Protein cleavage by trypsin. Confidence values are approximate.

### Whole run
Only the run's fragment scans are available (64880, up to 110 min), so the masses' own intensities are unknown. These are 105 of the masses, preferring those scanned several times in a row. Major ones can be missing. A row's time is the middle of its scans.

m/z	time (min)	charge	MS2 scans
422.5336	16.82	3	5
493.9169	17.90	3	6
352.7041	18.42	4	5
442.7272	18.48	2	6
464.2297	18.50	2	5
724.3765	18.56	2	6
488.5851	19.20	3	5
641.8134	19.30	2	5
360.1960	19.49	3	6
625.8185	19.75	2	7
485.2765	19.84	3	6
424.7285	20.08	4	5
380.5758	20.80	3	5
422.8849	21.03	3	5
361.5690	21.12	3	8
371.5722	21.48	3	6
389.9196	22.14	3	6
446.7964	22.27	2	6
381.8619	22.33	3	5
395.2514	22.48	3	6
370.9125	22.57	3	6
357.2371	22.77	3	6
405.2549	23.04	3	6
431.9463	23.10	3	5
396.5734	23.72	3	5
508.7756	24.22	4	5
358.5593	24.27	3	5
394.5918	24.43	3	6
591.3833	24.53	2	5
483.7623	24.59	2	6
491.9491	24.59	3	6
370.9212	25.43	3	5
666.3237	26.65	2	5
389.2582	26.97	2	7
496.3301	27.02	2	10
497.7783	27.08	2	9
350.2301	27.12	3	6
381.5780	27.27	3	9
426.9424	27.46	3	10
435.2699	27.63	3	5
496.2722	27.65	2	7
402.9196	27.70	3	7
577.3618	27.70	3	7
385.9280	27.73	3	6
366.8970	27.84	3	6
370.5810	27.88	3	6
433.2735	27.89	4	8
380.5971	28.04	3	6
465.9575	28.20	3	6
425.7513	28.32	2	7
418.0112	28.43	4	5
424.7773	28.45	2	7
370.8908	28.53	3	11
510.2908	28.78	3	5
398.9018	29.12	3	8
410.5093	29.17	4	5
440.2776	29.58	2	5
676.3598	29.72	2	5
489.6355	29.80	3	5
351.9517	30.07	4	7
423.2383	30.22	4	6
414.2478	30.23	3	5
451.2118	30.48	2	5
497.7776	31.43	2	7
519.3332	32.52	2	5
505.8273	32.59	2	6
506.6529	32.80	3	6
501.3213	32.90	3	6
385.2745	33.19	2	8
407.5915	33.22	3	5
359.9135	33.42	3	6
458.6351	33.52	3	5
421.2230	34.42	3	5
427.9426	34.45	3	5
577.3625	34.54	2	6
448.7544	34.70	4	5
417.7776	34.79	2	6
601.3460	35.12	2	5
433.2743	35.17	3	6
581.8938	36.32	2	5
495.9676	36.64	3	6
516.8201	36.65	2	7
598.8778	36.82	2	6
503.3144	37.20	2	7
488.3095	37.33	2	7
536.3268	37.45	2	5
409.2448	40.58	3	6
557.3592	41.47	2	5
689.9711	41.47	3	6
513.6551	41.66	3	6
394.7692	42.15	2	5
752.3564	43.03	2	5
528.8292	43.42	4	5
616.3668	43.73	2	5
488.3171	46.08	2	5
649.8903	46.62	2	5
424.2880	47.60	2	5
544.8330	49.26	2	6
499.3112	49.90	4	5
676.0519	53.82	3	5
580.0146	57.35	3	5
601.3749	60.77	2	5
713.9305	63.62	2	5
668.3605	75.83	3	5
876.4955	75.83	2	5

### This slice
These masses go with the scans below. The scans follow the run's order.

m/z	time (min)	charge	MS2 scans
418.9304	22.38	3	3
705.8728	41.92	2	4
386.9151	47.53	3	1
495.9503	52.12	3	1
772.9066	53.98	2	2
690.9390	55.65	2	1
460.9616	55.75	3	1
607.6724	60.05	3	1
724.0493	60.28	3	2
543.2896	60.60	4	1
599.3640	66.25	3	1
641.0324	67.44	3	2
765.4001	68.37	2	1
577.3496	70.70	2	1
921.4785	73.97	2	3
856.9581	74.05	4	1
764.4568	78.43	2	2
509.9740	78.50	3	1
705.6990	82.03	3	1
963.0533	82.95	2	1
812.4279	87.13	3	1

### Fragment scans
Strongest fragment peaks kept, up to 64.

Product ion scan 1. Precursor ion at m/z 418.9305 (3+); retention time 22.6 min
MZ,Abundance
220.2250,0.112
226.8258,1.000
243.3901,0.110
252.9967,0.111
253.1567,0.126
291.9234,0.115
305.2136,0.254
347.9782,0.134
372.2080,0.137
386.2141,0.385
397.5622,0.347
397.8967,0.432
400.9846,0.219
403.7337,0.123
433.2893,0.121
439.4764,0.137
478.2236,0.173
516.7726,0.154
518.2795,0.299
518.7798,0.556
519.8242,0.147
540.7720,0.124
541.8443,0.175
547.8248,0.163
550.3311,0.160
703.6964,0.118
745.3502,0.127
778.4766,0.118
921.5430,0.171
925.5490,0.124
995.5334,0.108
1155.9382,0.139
Assignment: no peptide assigned

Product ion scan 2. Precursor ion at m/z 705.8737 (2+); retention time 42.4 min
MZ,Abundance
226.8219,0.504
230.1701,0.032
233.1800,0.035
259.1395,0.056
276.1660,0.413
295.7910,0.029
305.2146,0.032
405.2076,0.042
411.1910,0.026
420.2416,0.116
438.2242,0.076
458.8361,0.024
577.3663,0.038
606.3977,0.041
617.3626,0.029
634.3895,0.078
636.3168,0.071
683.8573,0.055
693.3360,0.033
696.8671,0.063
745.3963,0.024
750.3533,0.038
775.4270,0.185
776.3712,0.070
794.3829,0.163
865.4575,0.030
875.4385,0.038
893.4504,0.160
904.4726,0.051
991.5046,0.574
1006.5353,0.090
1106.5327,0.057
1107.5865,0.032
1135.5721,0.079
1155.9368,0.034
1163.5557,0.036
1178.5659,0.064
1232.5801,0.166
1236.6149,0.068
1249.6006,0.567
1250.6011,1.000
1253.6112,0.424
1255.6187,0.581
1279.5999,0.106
Assignment: [TMTpro]-DSEGTVLETR
Posterior probability: 0.99
Fragment annotation: y9 at 991.5046 | y2 at 276.1660 | y7 at 775.4270 | b5 at 794.3829 | b6 at 893.4504 | b1 at 420.2416 | b7 at 1006.5353 | b8 at 1135.5721 | b3 at 636.3168 | b5-H2O at 776.3712 | b9 at 1236.6149 | parent-H2O(2+) at 696.8671 | y2-NH3 at 259.1395 | y8 at 904.4726 | y3 at 405.2076 | b6-H2O at 875.4385 | b4 at 693.3360 | intact tag at 305.2146 | a8 at 1107.5865 | a6 at 865.4575 | y5 at 617.3626

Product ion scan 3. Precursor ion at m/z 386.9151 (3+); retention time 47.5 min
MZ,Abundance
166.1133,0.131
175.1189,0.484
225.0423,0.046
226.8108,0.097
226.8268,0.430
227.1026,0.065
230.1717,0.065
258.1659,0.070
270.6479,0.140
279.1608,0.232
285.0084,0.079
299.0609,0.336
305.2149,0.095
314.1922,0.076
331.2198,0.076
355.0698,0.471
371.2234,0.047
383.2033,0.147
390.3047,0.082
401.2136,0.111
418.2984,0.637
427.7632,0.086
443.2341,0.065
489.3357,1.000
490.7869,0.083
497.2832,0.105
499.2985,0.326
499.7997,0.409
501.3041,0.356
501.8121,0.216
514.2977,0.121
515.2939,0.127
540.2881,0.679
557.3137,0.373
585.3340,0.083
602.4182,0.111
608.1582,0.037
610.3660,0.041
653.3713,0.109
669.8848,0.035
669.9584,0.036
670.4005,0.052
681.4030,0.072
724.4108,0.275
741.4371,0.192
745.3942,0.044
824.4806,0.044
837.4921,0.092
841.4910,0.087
Assignment: [TMTpro]-LALPERR
Posterior probability: 0.95
Fragment annotation: b2 at 489.3357 | y4-NH3 at 540.2881 | b1 at 418.2984 | y1 at 175.1189 | y4 at 557.3137 | y6-NH3 at 724.4108 | y4(2+) at 279.1608 | y6 at 741.4371 | internal PER at 383.2033 | y4-NH3(2+) at 270.6479 | y2(2+) at 166.1133 | b3 at 602.4182 | y5-NH3 at 653.3713 | intact tag at 305.2149 | a1 at 390.3047 | y2-NH3 at 314.1922 | y2 at 331.2198 | internal PE at 227.1026 | y3-NH3 at 443.2341 | y5 at 670.4005 | y6(2+) at 371.2234

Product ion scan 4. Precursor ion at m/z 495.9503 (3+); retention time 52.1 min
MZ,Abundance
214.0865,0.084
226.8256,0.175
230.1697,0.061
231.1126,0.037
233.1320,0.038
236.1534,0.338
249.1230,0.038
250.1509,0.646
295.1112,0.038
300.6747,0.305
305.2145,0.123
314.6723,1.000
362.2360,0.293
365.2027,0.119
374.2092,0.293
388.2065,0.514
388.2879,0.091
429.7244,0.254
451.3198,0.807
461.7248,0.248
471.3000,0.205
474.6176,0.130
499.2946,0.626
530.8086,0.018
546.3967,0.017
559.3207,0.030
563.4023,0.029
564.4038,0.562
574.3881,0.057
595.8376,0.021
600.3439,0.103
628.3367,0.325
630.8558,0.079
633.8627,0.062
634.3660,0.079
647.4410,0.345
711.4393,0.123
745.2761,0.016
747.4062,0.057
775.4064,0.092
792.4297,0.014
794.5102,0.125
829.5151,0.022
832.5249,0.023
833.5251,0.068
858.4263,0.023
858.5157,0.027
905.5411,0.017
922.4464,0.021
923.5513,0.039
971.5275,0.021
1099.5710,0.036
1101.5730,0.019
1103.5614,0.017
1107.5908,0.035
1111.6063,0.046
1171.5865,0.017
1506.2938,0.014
Assignment: [TMTpro]-GHEFM[Oxidation]LK[TMTpro]
Posterior probability: 0.99
Fragment annotation: b3(2+) at 314.6723 | y1 at 451.3198 | b2(2+) at 250.1509 | b2 at 499.2946 | y2 at 564.4038 | b4(2+) at 388.2065 | y3-CH4SO at 647.4410 | b3 at 628.3367 | b1 at 362.2360 | b5(2+) at 461.7248 | a2 at 471.3000 | parent-CH4SO(3+) at 474.6176 | y4-CH4SO at 794.5102 | y3 at 711.4393 | intact tag at 305.2145 | a3 at 600.3439 | b4 at 775.4064 | a4 at 747.4062 | y5-CH4SO at 923.5513 | internal FM[Oxidation] at 295.1112 | y6-NH3 at 1107.5908 | y4 at 858.5157 | b5 at 922.4464 | b6-CH4SO at 971.5275 | y2-H2O at 546.3967

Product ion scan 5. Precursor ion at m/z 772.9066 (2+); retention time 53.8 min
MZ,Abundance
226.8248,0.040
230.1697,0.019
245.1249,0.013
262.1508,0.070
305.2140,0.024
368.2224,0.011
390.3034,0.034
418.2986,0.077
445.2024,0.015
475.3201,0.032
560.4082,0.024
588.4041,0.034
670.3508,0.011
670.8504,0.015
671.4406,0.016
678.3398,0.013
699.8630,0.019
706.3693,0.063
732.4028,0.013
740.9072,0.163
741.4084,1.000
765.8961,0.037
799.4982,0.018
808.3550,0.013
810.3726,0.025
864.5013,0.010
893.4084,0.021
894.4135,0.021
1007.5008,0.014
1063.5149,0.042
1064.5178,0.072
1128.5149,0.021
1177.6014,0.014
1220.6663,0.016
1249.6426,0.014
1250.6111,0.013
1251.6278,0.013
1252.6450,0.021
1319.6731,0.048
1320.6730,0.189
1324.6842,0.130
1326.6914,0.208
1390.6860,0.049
Assignment: [TMTpro]-LGLM[Oxidation]AGYQESR
Posterior probability: 0.90
Fragment annotation: parent-CH4SO(2+) at 740.9072 | b1 at 418.2986 | y2 at 262.1508 | y10-CH4SO at 1063.5149 | a1 at 390.3034 | b3 at 588.4041 | b2 at 475.3201 | y7 at 810.3726 | a3 at 560.4082 | intact tag at 305.2140 | y8-CH4SO 13C at 894.4135 | y8-CH4SO at 893.4084 | b6-CH4SO at 799.4982 | b4-CH4SO at 671.4406 | y2-NH3 at 245.1249

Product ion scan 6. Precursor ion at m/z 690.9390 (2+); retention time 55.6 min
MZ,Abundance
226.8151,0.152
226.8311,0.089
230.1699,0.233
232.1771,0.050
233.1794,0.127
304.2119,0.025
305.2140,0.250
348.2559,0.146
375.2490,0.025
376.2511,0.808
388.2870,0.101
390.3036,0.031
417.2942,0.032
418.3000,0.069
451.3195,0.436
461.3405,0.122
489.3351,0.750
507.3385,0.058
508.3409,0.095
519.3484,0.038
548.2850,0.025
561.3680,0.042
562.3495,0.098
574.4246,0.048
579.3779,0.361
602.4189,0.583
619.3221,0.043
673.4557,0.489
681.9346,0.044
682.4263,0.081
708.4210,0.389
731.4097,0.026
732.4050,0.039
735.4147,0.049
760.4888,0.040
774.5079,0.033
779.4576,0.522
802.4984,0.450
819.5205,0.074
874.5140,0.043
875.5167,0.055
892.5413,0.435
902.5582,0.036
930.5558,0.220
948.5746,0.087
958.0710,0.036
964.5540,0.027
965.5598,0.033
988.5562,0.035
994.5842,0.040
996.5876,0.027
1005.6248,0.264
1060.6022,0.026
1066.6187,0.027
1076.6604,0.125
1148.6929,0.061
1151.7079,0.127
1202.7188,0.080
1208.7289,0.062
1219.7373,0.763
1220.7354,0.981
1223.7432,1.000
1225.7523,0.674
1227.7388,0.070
Assignment: [TMTpro]-AILAEQK[TMTpro]
Posterior probability: 0.50
Runners-up: [TMTpro]-ALLAEQK[TMTpro] (prob. 0.50)
Fragment annotation, assuming the first: b1 at 376.2511 | b2 at 489.3351 | b3 at 602.4189 | y4 at 779.4576 | b4 at 673.4557 | b5 at 802.4984 | y1 at 451.3195 | y5 at 892.5413 | y3 at 708.4210 | y2 at 579.3779 | y6 at 1005.6248 | intact tag at 305.2140 | b6 at 930.5558 | a1 at 348.2559 | a2 at 461.3405 | y2-NH3 at 562.3495 | parent-NH3(2+) at 682.4263 | y5-NH3 at 875.5167 | a3 at 574.4246 | parent-H2O(2+) at 681.9346 | y2-H2O at 561.3680 | a6 at 902.5582 | a5 at 774.5079

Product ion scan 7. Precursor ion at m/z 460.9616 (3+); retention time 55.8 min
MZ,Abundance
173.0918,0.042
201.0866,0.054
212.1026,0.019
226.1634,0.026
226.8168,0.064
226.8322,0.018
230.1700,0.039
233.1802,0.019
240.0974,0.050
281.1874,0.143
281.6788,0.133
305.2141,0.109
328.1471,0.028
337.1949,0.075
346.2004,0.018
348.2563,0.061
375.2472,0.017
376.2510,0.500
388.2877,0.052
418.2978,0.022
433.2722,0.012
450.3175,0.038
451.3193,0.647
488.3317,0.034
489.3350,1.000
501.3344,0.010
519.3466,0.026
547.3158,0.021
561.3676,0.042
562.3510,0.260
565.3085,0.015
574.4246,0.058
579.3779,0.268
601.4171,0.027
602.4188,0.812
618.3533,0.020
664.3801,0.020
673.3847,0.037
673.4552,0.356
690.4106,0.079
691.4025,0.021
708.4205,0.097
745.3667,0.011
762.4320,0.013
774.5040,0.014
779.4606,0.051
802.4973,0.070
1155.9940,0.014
Assignment: [TMTpro]-AILAEQK[TMTpro]
Posterior probability: 0.50
Runners-up: [TMTpro]-ALLAEQK[TMTpro] (prob. 0.50)
Fragment annotation, assuming the first: b2 at 489.3350 | b3 at 602.4188 | y1 at 451.3193 | b1 at 376.2510 | b4 at 673.4552 | y2 at 579.3779 | y2-NH3 at 562.3510 | y2-NH3(2+) at 281.6788 | intact tag at 305.2141 | y3 at 708.4205 | y3-H2O at 690.4106 | b5 at 802.4973 | a1 at 348.2563 | a3 at 574.4246 | internal AE at 201.0866 | y4 at 779.4606 | internal AE-CO at 173.0918 | y2-H2O at 561.3676 | y1(2+) at 226.1634 | y3-NH3(2+) at 346.2004 | a5 at 774.5040 | y4-NH3 at 762.4320

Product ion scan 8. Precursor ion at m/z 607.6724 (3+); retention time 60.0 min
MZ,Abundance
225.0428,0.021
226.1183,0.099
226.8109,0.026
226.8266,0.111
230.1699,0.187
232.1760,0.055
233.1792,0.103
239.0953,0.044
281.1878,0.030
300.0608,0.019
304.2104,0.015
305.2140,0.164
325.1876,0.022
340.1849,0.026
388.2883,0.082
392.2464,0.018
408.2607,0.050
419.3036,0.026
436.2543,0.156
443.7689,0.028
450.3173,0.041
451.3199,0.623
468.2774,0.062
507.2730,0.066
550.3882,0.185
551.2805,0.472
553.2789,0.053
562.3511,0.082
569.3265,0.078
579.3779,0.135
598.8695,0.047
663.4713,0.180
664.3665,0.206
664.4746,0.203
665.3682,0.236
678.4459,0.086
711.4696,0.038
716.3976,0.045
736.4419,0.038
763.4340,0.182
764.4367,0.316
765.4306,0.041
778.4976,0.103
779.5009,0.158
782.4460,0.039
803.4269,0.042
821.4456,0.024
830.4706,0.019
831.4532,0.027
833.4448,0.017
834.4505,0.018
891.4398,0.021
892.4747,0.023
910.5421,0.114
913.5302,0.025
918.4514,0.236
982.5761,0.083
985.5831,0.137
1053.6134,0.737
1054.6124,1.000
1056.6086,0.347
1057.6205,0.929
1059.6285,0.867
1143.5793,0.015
Assignment: [TMTpro]-YTFSDPQVQK[TMTpro]
Posterior probability: 0.90
Fragment annotation: y1 at 451.3199 | b5 at 918.4514 | intact tag at 305.2140 | y2 at 579.3779 | y3 at 678.4459 | y2-NH3 at 562.3511 | b2 at 569.3265 | b1 at 468.2774 | b3 at 716.3976 | b4 at 803.4269 | y5-NH3(2+) at 443.7689

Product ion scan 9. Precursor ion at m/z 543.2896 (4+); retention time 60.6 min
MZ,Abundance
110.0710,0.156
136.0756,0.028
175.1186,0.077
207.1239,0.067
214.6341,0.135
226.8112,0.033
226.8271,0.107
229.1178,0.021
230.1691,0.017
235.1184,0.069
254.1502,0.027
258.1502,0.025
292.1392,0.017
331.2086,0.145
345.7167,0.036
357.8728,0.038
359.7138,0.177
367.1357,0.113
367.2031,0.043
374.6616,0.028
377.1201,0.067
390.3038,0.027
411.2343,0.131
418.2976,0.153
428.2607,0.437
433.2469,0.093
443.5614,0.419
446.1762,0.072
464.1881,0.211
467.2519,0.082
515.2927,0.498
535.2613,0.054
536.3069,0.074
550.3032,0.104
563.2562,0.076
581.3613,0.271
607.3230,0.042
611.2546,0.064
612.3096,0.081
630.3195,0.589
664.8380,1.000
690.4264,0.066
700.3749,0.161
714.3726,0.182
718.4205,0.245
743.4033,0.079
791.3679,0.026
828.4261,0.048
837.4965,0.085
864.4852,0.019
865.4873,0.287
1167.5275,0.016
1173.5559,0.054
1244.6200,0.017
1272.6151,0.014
Assignment: [TMTpro]-LYHFPHGGDVIDSPGVR
Posterior probability: 0.99
Fragment annotation: b9(2+) at 664.8380 | y6 at 630.3195 | y5 at 515.2927 | y4 at 428.2607 | b9(3+) at 443.5614 | b4 at 865.4873 | b2 at 581.3613 | b3 at 718.4205 | internal PHGGD at 464.1881 | b10(2+) at 714.3726 | b3(2+) at 359.7138 | immonium H at 110.0710 | b1 at 418.2976 | y3 at 331.2086 | y4(2+) at 214.6341 | y4-NH3 at 411.2343 | internal HGGD at 367.1357 | b6(2+) at 550.3032 | b4(2+) at 433.2469 | a4 at 837.4965 | y6-H2O at 612.3096 | y7 at 743.4033 | y1 at 175.1186 | internal PHGGDV at 563.2562 | internal PH at 235.1184 | internal PH-CO at 207.1239 | a3 at 690.4264 | b12(2+) at 828.4261 | b6(3+) at 367.2031 | b8(2+) at 607.3230 | immonium Y at 136.0756 | a1 at 390.3038 | internal PGV at 254.1502 | y5(2+) at 258.1502 | internal ID at 229.1178 | internal PHG at 292.1392

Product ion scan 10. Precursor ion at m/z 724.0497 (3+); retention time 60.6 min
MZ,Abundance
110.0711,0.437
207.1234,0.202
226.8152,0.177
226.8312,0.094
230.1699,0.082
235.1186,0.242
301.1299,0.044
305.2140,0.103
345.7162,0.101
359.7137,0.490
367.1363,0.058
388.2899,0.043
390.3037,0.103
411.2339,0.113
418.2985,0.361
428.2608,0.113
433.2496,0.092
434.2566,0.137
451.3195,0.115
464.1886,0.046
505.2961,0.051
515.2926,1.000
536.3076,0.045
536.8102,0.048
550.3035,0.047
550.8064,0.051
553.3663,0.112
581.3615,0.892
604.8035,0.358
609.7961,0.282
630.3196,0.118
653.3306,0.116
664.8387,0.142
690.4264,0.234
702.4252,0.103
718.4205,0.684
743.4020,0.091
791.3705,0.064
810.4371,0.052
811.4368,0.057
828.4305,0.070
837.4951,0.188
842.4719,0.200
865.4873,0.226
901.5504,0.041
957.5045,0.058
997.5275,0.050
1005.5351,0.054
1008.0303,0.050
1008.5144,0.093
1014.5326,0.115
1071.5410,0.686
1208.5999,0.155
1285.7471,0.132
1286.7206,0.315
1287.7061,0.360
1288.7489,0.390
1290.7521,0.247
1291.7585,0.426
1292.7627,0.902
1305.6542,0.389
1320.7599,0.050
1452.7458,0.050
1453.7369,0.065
The same neutral mass as scan 9, in a different charge state and at about the same time. The peaks in common include that scan's b4(2+), b6(2+), b9(2+), b12(2+), y4, y5, y6 and y7.
Assignment: [TMTpro]-LYHFPHGGDVIDSPGVR
Posterior probability: 0.99
Fragment annotation: y5 at 515.2926 | b2 at 581.3615 | y11 at 1071.5410 | b3 at 718.4205 | b3(2+) at 359.7137 | immonium H at 110.0711 | y13 at 1305.6542 | b1 at 418.2985 | y12(2+) at 604.8035 | internal PH at 235.1186 | a3 at 690.4264 | b4 at 865.4873 | internal PH-CO at 207.1234 | y8 at 842.4719 | a4 at 837.4951 | y12 at 1208.5999 | b9(2+) at 664.8387 | y6 at 630.3196 | y13(2+) at 653.3306 | y4-NH3 at 411.2339 | y4 at 428.2608 | a2 at 553.3663 | intact tag at 305.2140 | a1 at 390.3037 | b4(2+) at 433.2496 | y7 at 743.4020 | b12(2+) at 828.4305 | y9 at 957.5045 | internal HGGD at 367.1363 | b6(2+) 13C at 550.8064 | b6(2+) at 550.3035 | internal PHGGD at 464.1886 | internal YH at 301.1299

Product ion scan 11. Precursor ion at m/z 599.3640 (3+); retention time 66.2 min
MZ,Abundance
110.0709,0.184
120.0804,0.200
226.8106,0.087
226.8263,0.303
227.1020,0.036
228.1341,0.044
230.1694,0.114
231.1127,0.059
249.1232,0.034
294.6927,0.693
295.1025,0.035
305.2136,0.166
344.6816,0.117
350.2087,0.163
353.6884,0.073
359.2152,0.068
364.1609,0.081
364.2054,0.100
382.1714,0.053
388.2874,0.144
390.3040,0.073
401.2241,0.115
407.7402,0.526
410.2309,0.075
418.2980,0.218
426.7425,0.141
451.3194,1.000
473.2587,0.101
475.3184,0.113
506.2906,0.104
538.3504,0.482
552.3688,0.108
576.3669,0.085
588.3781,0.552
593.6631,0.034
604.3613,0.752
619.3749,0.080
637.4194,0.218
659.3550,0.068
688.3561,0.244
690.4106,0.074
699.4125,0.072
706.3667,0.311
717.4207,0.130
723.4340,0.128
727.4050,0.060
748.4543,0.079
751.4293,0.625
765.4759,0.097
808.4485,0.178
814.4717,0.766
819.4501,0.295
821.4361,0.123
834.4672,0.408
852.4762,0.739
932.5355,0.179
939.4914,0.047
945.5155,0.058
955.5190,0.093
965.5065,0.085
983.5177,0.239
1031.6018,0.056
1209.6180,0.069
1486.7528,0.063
Assignment: [TMTpro]-EGQSILVQVSK[TMTpro]
Posterior probability: 0.99
Fragment annotation: y1 at 451.3194 | y2 at 538.3504 | b4 at 706.3667 | b5 at 819.4501 | b4-H2O at 688.3561 | y3 at 637.4194 | b6 at 932.5355 | intact tag at 305.2136 | y4 at 765.4759 | y4-NH3 at 748.4543 | b7 at 1031.6018
Looks chimeric with: [TMTpro]-LGEFTMPEHK[TMTpro] [z=3] - b2 at 475.3184 | y2 at 588.3781 | b3 at 604.3613 | y3 at 717.4207 | b4 at 751.4293 | y4 at 814.4717 | b5 at 852.4762 | y5 at 945.5155 | b6 at 983.5177 | b8 at 1209.6180

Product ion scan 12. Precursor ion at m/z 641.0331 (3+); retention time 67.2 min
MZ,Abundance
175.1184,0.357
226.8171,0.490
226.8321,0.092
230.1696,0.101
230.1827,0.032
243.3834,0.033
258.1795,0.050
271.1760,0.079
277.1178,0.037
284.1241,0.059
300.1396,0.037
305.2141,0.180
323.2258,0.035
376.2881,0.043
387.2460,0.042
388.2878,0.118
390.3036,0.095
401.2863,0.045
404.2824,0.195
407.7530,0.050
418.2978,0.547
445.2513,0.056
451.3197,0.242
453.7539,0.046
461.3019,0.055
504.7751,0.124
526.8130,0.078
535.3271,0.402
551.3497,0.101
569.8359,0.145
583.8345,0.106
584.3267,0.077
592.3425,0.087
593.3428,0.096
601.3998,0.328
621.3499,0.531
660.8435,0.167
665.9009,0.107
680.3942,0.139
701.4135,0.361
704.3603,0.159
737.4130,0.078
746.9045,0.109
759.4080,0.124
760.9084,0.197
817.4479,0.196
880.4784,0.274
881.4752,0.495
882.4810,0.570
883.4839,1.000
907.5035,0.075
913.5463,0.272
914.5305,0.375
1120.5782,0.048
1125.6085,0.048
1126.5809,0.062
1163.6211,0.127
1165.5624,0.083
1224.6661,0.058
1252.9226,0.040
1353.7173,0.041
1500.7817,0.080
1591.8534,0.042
Assignment: [TMTpro]-VFEGN[Deamidated]RPTNSILLR
Posterior probability: 0.95
Fragment annotation: y11(2+) at 621.3499 | y9(2+) at 535.3271 | y1 at 175.1184 | y5 at 601.3998 | y8 at 913.5463 | b11(2+) at 760.9084 | b12(2+) at 817.4479 | b1 at 404.2824 | intact tag at 305.2141 | b9(2+) at 660.8435 | b10(2+) at 704.3603 | b3 at 680.3942 | b6(2+) at 504.7751 | y13(2+) at 759.4080 | y10-H2O(2+) at 583.8345 | b2 at 551.3497 | y13-NH3 at 1500.7817 | y2-NH3 at 271.1760 | b4 at 737.4130 | y9-NH3(2+) at 526.8130 | y10-NH3(2+) at 584.3267 | y11-NH3 at 1224.6661 | y3 at 401.2863 | a1 at 376.2881 | y12-NH3 at 1353.7173

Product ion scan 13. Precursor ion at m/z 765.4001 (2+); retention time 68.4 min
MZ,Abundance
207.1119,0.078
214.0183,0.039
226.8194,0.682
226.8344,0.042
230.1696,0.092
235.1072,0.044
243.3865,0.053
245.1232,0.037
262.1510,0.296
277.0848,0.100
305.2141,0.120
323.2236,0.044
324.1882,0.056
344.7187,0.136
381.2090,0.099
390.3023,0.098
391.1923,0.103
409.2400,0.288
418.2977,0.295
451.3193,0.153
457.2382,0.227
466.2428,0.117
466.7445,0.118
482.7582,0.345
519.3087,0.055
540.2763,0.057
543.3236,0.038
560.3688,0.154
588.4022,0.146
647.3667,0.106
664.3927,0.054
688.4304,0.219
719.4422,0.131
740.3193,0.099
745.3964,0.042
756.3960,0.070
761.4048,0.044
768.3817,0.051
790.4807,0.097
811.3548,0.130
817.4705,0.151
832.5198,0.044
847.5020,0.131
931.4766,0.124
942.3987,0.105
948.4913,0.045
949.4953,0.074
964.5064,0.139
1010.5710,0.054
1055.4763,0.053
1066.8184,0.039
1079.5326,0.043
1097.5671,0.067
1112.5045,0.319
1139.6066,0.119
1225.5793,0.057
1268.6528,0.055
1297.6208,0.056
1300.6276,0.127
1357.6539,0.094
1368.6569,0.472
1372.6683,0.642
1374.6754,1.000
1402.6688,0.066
Compared with scan 5, this peptide measures about 15.01 Da lighter. Recurring here: that scan's b1, b3 and y2.
Assignment: [TMTpro]-LGLMAGYQ[Deamidated]ESR
Posterior probability: 0.99
Fragment annotation: y10 at 1112.5045 | y2 at 262.1510 | b1 at 418.2977 | b3 at 588.4022 | b4 at 719.4422 | b6 at 847.5020 | y7 at 811.3548 | intact tag at 305.2141 | b8 at 1139.6066 | y8 at 942.3987 | y3 at 391.1923 | y6 at 740.3193 | a1 at 390.3023 | b5 at 790.4807 | parent-H2O(2+) at 756.3960 | b9 at 1268.6528 | b7 at 1010.5710 | y9 at 1055.4763 | y2-NH3 at 245.1232

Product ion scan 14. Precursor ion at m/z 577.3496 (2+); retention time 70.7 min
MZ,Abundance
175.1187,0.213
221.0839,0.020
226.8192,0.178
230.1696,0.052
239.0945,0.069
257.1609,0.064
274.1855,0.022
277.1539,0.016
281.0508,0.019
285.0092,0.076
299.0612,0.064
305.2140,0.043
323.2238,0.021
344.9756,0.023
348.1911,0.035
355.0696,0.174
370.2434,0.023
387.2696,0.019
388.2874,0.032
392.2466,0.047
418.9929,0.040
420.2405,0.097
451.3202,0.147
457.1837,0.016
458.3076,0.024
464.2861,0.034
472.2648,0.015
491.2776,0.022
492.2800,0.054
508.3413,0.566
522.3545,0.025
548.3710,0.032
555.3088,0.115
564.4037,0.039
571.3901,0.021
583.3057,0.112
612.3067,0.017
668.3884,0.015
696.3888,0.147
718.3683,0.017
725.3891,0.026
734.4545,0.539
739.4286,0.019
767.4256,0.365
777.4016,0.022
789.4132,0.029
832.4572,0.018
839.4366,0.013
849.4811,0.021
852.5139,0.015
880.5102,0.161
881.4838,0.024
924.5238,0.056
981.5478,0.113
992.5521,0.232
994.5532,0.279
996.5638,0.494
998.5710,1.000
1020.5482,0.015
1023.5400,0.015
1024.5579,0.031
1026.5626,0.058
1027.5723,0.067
Assignment: [TMTpro]-DYLALVR
Posterior probability: 0.99
Fragment annotation: y6 at 734.4545 | b4 at 767.4256 | y1 at 175.1187 | b5 at 880.5102 | b3 at 696.3888 | a2 at 555.3088 | b2 at 583.3057 | b1 at 420.2405 | y2-NH3 at 257.1609 | a1 at 392.2466 | intact tag at 305.2140 | internal YLA at 348.1911 | y4 at 458.3076 | y3-NH3 at 370.2434 | y2 at 274.1855 | y5 at 571.3901 | a4 at 739.4286 | y3 at 387.2696 | a3 at 668.3884 | a5 at 852.5139

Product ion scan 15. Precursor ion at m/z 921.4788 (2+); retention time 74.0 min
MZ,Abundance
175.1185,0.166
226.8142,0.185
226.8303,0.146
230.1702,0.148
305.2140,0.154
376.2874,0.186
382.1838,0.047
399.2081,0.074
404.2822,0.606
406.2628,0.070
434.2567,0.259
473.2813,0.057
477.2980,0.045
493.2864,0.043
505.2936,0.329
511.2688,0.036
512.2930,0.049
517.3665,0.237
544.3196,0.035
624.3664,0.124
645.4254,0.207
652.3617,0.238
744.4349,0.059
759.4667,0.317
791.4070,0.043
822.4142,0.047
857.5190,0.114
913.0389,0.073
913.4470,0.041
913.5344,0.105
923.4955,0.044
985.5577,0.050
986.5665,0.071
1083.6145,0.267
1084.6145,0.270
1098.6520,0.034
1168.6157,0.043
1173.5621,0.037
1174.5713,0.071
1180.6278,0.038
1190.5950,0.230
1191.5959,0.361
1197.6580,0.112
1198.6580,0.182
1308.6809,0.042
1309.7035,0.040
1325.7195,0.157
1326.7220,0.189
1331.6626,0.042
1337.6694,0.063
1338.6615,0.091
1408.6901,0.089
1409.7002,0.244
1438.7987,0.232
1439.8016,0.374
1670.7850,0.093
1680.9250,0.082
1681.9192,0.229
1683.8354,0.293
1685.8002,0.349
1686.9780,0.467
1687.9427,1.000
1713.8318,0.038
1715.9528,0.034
Assignment: [TMTpro]-EAFPGDVFYLHSR
Posterior probability: 0.99
Fragment annotation: b2 at 505.2936 | b1 at 434.2567 | b3 at 652.3617 | y10 at 1190.5950 | y1 at 175.1185 | intact tag at 305.2140 | a3 at 624.3664 | y11 13C at 1338.6615 | y12 at 1408.6901 | y3 at 399.2081 | a1 at 406.2628 | y11 at 1337.6694 | y4 at 512.2930 | y3-NH3 at 382.1838 | a2 at 477.2980 | y10-NH3 at 1173.5621
Looks chimeric with: [TMTpro]-VIQNPELSLAGGAIR [z=2] - y5 at 473.2813 | b2 at 517.3665 | y6 at 544.3196 | b3 at 645.4254 | y8 at 744.4349 | b4 at 759.4667 | y9 at 857.5190 | b6 at 985.5577 | y10 at 986.5665 | y11 at 1083.6145 | b7 at 1098.6520 | y12 at 1197.6580 | y13 at 1325.7195 | y14 at 1438.7987

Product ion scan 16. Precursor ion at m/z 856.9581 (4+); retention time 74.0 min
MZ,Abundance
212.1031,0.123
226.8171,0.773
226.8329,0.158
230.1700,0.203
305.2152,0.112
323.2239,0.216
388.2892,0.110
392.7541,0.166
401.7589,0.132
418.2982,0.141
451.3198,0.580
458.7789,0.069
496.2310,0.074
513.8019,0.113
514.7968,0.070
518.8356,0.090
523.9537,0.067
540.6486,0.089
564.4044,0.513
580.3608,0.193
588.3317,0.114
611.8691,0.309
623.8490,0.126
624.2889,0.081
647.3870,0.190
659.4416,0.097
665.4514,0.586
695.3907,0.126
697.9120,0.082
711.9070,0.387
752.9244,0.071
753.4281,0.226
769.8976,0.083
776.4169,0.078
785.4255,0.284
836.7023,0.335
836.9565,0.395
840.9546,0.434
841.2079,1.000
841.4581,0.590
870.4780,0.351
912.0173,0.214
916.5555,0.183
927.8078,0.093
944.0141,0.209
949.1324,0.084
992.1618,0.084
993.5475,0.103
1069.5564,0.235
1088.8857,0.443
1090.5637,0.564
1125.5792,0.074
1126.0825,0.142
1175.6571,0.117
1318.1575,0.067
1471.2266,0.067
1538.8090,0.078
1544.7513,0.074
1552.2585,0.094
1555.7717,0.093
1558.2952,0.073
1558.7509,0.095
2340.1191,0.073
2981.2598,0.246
Assignment: [TMTpro]-IK[TMTpro]GEGEAEM[Oxidation]LGFYEAMQNHTIK[TMTpro]
Posterior probability: 0.99
Fragment annotation: parent-CH4SO(4+) 13C at 841.2079 | parent-CH4SO(4+) 13C2 at 841.4581 | y3 at 665.4514 | y1 at 451.3198 | y2 at 564.4044 | parent-CH4SO(4+) at 840.9546 | b8(2+) at 711.9070 | b11(2+) at 870.4780 | b6(2+) at 611.8691 | b9(2+) at 785.4255 | b12(2+) at 944.0141 | b7(2+) at 647.3870 | y5 at 916.5555 | y4-H2O(2+) at 392.7541 | b15(2+) 13C at 1126.0825 | b1 at 418.2982 | y4(2+) at 401.7589 | y8(2+) at 623.8490 | y7 at 1175.6571 | y7(2+) at 588.3317 | y6-H2O(2+) at 513.8019 | intact tag at 305.2152 | b4(2+) at 518.8356 | b21(3+) at 992.1618 | y10(2+) at 769.8976 | y10 at 1538.8090 | b9-H2O(2+) at 776.4169 | b15(2+) at 1125.5792 | y5(2+) at 458.7789

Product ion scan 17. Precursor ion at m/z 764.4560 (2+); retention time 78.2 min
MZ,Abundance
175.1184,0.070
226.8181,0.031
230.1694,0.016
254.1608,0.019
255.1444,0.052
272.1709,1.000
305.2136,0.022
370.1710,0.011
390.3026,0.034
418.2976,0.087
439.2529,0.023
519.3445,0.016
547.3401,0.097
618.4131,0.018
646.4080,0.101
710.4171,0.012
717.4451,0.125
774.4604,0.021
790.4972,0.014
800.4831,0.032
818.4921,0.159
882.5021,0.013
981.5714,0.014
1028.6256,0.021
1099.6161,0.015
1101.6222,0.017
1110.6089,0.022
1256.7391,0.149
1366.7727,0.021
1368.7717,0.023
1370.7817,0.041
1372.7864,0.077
Assignment: [TMTpro]-IEVATPLLDPR
Posterior probability: 0.99
Fragment annotation: y2 at 272.1709 | b5 at 818.4921 | b9 at 1256.7391 | b4 at 717.4451 | b3 at 646.4080 | b2 at 547.3401 | b1 at 418.2976 | y1 at 175.1184 | y2-NH3 at 255.1444 | a1 at 390.3026 | b5-H2O at 800.4831 | internal PLLD at 439.2529 | intact tag at 305.2136 | y10 at 1110.6089 | b7 at 1028.6256 | y2-H2O at 254.1608 | a3 at 618.4131 | a2 at 519.3445 | a5 at 790.4972 | y9 at 981.5714 | y8 at 882.5021 | y6 at 710.4171 | y3-NH3 at 370.1710

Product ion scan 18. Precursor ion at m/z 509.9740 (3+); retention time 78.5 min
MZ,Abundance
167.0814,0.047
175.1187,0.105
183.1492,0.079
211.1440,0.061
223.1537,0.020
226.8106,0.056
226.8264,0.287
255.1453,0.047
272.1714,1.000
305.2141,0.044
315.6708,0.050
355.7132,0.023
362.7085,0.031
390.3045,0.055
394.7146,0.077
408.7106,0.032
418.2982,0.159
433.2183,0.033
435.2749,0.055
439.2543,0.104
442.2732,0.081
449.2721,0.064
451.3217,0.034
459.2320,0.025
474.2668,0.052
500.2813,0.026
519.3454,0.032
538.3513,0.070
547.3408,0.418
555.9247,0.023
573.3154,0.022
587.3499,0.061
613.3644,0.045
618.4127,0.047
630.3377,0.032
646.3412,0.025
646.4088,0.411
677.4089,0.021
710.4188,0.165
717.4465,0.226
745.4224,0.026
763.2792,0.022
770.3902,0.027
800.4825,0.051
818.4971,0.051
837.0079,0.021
The same neutral mass as scan 17, at another charge and at about the same time. Recurring here: that scan's b1, b2, b3, b4, b5, y1, y2 and y6.
Assignment: [TMTpro]-IEVATPLLDPR
Posterior probability: 0.99
Fragment annotation: y2 at 272.1714 | b2 at 547.3408 | b3 at 646.4088 | b4 at 717.4465 | y6 at 710.4188 | b1 at 418.2982 | y1 at 175.1187 | internal PLLD at 439.2543 | internal PL-CO at 183.1492 | internal PL at 211.1440 | a1 at 390.3045 | b5 at 818.4971 | b5-H2O at 800.4825 | a3 at 618.4127 | y2-NH3 at 255.1453 | y5 at 613.3644 | intact tag at 305.2141 | a2 at 519.3454 | y4 at 500.2813 | y6(2+) at 355.7132

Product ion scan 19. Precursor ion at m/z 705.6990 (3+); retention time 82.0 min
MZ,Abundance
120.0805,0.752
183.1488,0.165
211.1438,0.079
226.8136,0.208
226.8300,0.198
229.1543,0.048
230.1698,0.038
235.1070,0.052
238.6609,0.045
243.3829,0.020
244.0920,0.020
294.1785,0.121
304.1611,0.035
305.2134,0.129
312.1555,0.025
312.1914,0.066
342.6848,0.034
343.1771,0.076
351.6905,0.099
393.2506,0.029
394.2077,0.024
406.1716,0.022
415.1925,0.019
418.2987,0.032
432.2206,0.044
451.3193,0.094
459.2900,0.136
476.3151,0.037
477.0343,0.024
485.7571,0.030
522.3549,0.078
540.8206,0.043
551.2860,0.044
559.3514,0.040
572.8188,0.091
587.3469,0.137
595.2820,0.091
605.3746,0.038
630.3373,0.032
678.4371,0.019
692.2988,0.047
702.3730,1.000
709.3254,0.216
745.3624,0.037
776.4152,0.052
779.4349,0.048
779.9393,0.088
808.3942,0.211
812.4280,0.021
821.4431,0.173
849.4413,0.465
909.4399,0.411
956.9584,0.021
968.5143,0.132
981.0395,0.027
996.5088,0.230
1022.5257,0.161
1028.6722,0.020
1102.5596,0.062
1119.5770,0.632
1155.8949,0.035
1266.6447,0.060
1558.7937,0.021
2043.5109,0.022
Assignment: [TMTpro]-PGQDFFPLTVNYQER
Posterior probability: 0.99
Fragment annotation: b4 at 702.3730 | immonium F at 120.0805 | y9 at 1119.5770 | b5 at 849.4413 | y7 at 909.4399 | b6 at 996.5088 | y5 at 709.3254 | y6 at 808.3942 | a5 at 821.4431 | internal PL-CO at 183.1488 | y8 at 1022.5257 | b3 at 587.3469 | b2 at 459.2900 | a6 at 968.5143 | intact tag at 305.2134 | internal PLT-H2O at 294.1785 | y4 at 595.2820 | internal PL at 211.1438 | internal PLT at 312.1914 | y9-NH3 at 1102.5596 | y10 at 1266.6447 | y5-NH3 at 692.2988 | y3 at 432.2206 | y9-H2O(2+) at 551.2860 | a3 at 559.3514 | y2 at 304.1611 | internal NYQ at 406.1716 | internal QD at 244.0920 | y3-NH3 at 415.1925

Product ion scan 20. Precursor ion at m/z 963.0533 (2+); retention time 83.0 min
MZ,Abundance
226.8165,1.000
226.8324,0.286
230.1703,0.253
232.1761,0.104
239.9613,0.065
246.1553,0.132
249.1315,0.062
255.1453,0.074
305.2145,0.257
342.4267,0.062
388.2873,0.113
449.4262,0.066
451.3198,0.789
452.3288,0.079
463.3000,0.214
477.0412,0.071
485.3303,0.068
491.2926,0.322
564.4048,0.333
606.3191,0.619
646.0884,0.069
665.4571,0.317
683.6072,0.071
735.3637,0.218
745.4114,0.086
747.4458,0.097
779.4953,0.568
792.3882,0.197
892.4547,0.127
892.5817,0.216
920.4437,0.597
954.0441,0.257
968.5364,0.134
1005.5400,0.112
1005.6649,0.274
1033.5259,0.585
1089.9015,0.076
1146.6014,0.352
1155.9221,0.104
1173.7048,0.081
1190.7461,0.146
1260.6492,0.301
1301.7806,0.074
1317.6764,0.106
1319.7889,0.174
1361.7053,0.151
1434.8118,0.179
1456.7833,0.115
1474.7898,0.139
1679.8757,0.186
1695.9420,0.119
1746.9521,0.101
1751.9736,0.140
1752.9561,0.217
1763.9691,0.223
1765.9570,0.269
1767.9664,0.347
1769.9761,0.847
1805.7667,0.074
Assignment: [TMTpro]-WDEGQLLNTLK[TMTpro]
Posterior probability: 0.99
Fragment annotation: y1 at 451.3198 | b2 at 606.3191 | b5 at 920.4437 | b6 at 1033.5259 | y4 at 779.4953 | b7 at 1146.6014 | y2 at 564.4048 | b1 at 491.2926 | y3 at 665.4571 | b8 at 1260.6492 | y6 at 1005.6649 | intact tag at 305.2145 | parent-H2O(2+) at 954.0441 | b3 at 735.3637 | y5 at 892.5817 | a1 at 463.3000 | b4 at 792.3882 | y10 at 1434.8118 | y9 at 1319.7889 | b9 at 1361.7053 | y8 at 1190.7461 | b10 at 1474.7898 | a5 at 892.4547 | b10-H2O at 1456.7833 | a6 at 1005.5400 | y8-NH3 at 1173.7048 | y9-H2O at 1301.7806

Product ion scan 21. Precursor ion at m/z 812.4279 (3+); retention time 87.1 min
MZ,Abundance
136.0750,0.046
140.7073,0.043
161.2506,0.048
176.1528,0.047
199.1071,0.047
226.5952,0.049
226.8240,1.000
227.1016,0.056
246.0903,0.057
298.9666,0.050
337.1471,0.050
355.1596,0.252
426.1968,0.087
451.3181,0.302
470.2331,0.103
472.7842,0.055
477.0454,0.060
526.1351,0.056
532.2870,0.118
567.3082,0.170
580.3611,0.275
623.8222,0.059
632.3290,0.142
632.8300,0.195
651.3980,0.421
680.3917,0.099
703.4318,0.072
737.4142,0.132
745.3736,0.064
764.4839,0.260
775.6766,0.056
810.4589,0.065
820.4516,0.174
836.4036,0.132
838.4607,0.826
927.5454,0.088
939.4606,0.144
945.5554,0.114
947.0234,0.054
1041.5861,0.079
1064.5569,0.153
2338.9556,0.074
Assignment: [TMTpro]-FDLGTPEQAMNYLAEK[TMTpro]
Posterior probability: 0.99
Fragment annotation: b5 at 838.4607 | y3 at 651.3980 | y1 at 451.3181 | y2 at 580.3611 | y4 at 764.4839 | internal PEQ at 355.1596 | b5-H2O at 820.4516 | b2 at 567.3082 | b7 at 1064.5569 | b4 at 737.4142 | b3 at 680.3917 | y5 at 927.5454 | internal PEQA at 426.1968 | y6 at 1041.5861 | internal MN at 246.0903 | internal PE at 227.1016 | internal PEQ-H2O at 337.1471 | internal TP at 199.1071 | immonium Y at 136.0750

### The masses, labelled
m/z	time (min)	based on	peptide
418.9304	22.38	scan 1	unassigned
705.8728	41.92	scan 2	[TMTpro]-DSEGTVLETR
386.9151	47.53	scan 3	[TMTpro]-LALPERR
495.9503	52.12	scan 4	[TMTpro]-GHEFM[Oxidation]LK[TMTpro]
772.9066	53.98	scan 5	[TMTpro]-LGLM[Oxidation]AGYQESR
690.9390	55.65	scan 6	[TMTpro]-AILAEQK[TMTpro] (I or L uncertain)
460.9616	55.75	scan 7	[TMTpro]-AILAEQK[TMTpro] (I or L uncertain)
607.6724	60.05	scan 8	[TMTpro]-YTFSDPQVQK[TMTpro]
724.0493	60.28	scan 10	[TMTpro]-LYHFPHGGDVIDSPGVR
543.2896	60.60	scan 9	[TMTpro]-LYHFPHGGDVIDSPGVR
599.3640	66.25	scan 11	[TMTpro]-EGQSILVQVSK[TMTpro]
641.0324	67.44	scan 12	[TMTpro]-VFEGN[Deamidated]RPTNSILLR
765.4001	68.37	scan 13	[TMTpro]-LGLMAGYQ[Deamidated]ESR
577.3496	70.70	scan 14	[TMTpro]-DYLALVR
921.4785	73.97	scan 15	[TMTpro]-EAFPGDVFYLHSR
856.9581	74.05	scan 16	[TMTpro]-IK[TMTpro]GEGEAEM[Oxidation]LGFYEAMQNHTIK[TMTpro]
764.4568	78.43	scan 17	[TMTpro]-IEVATPLLDPR
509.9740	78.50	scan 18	[TMTpro]-IEVATPLLDPR
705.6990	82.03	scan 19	[TMTpro]-PGQDFFPLTVNYQER
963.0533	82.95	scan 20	[TMTpro]-WDEGQLLNTLK[TMTpro]
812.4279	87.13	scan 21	[TMTpro]-FDLGTPEQAMNYLAEK[TMTpro]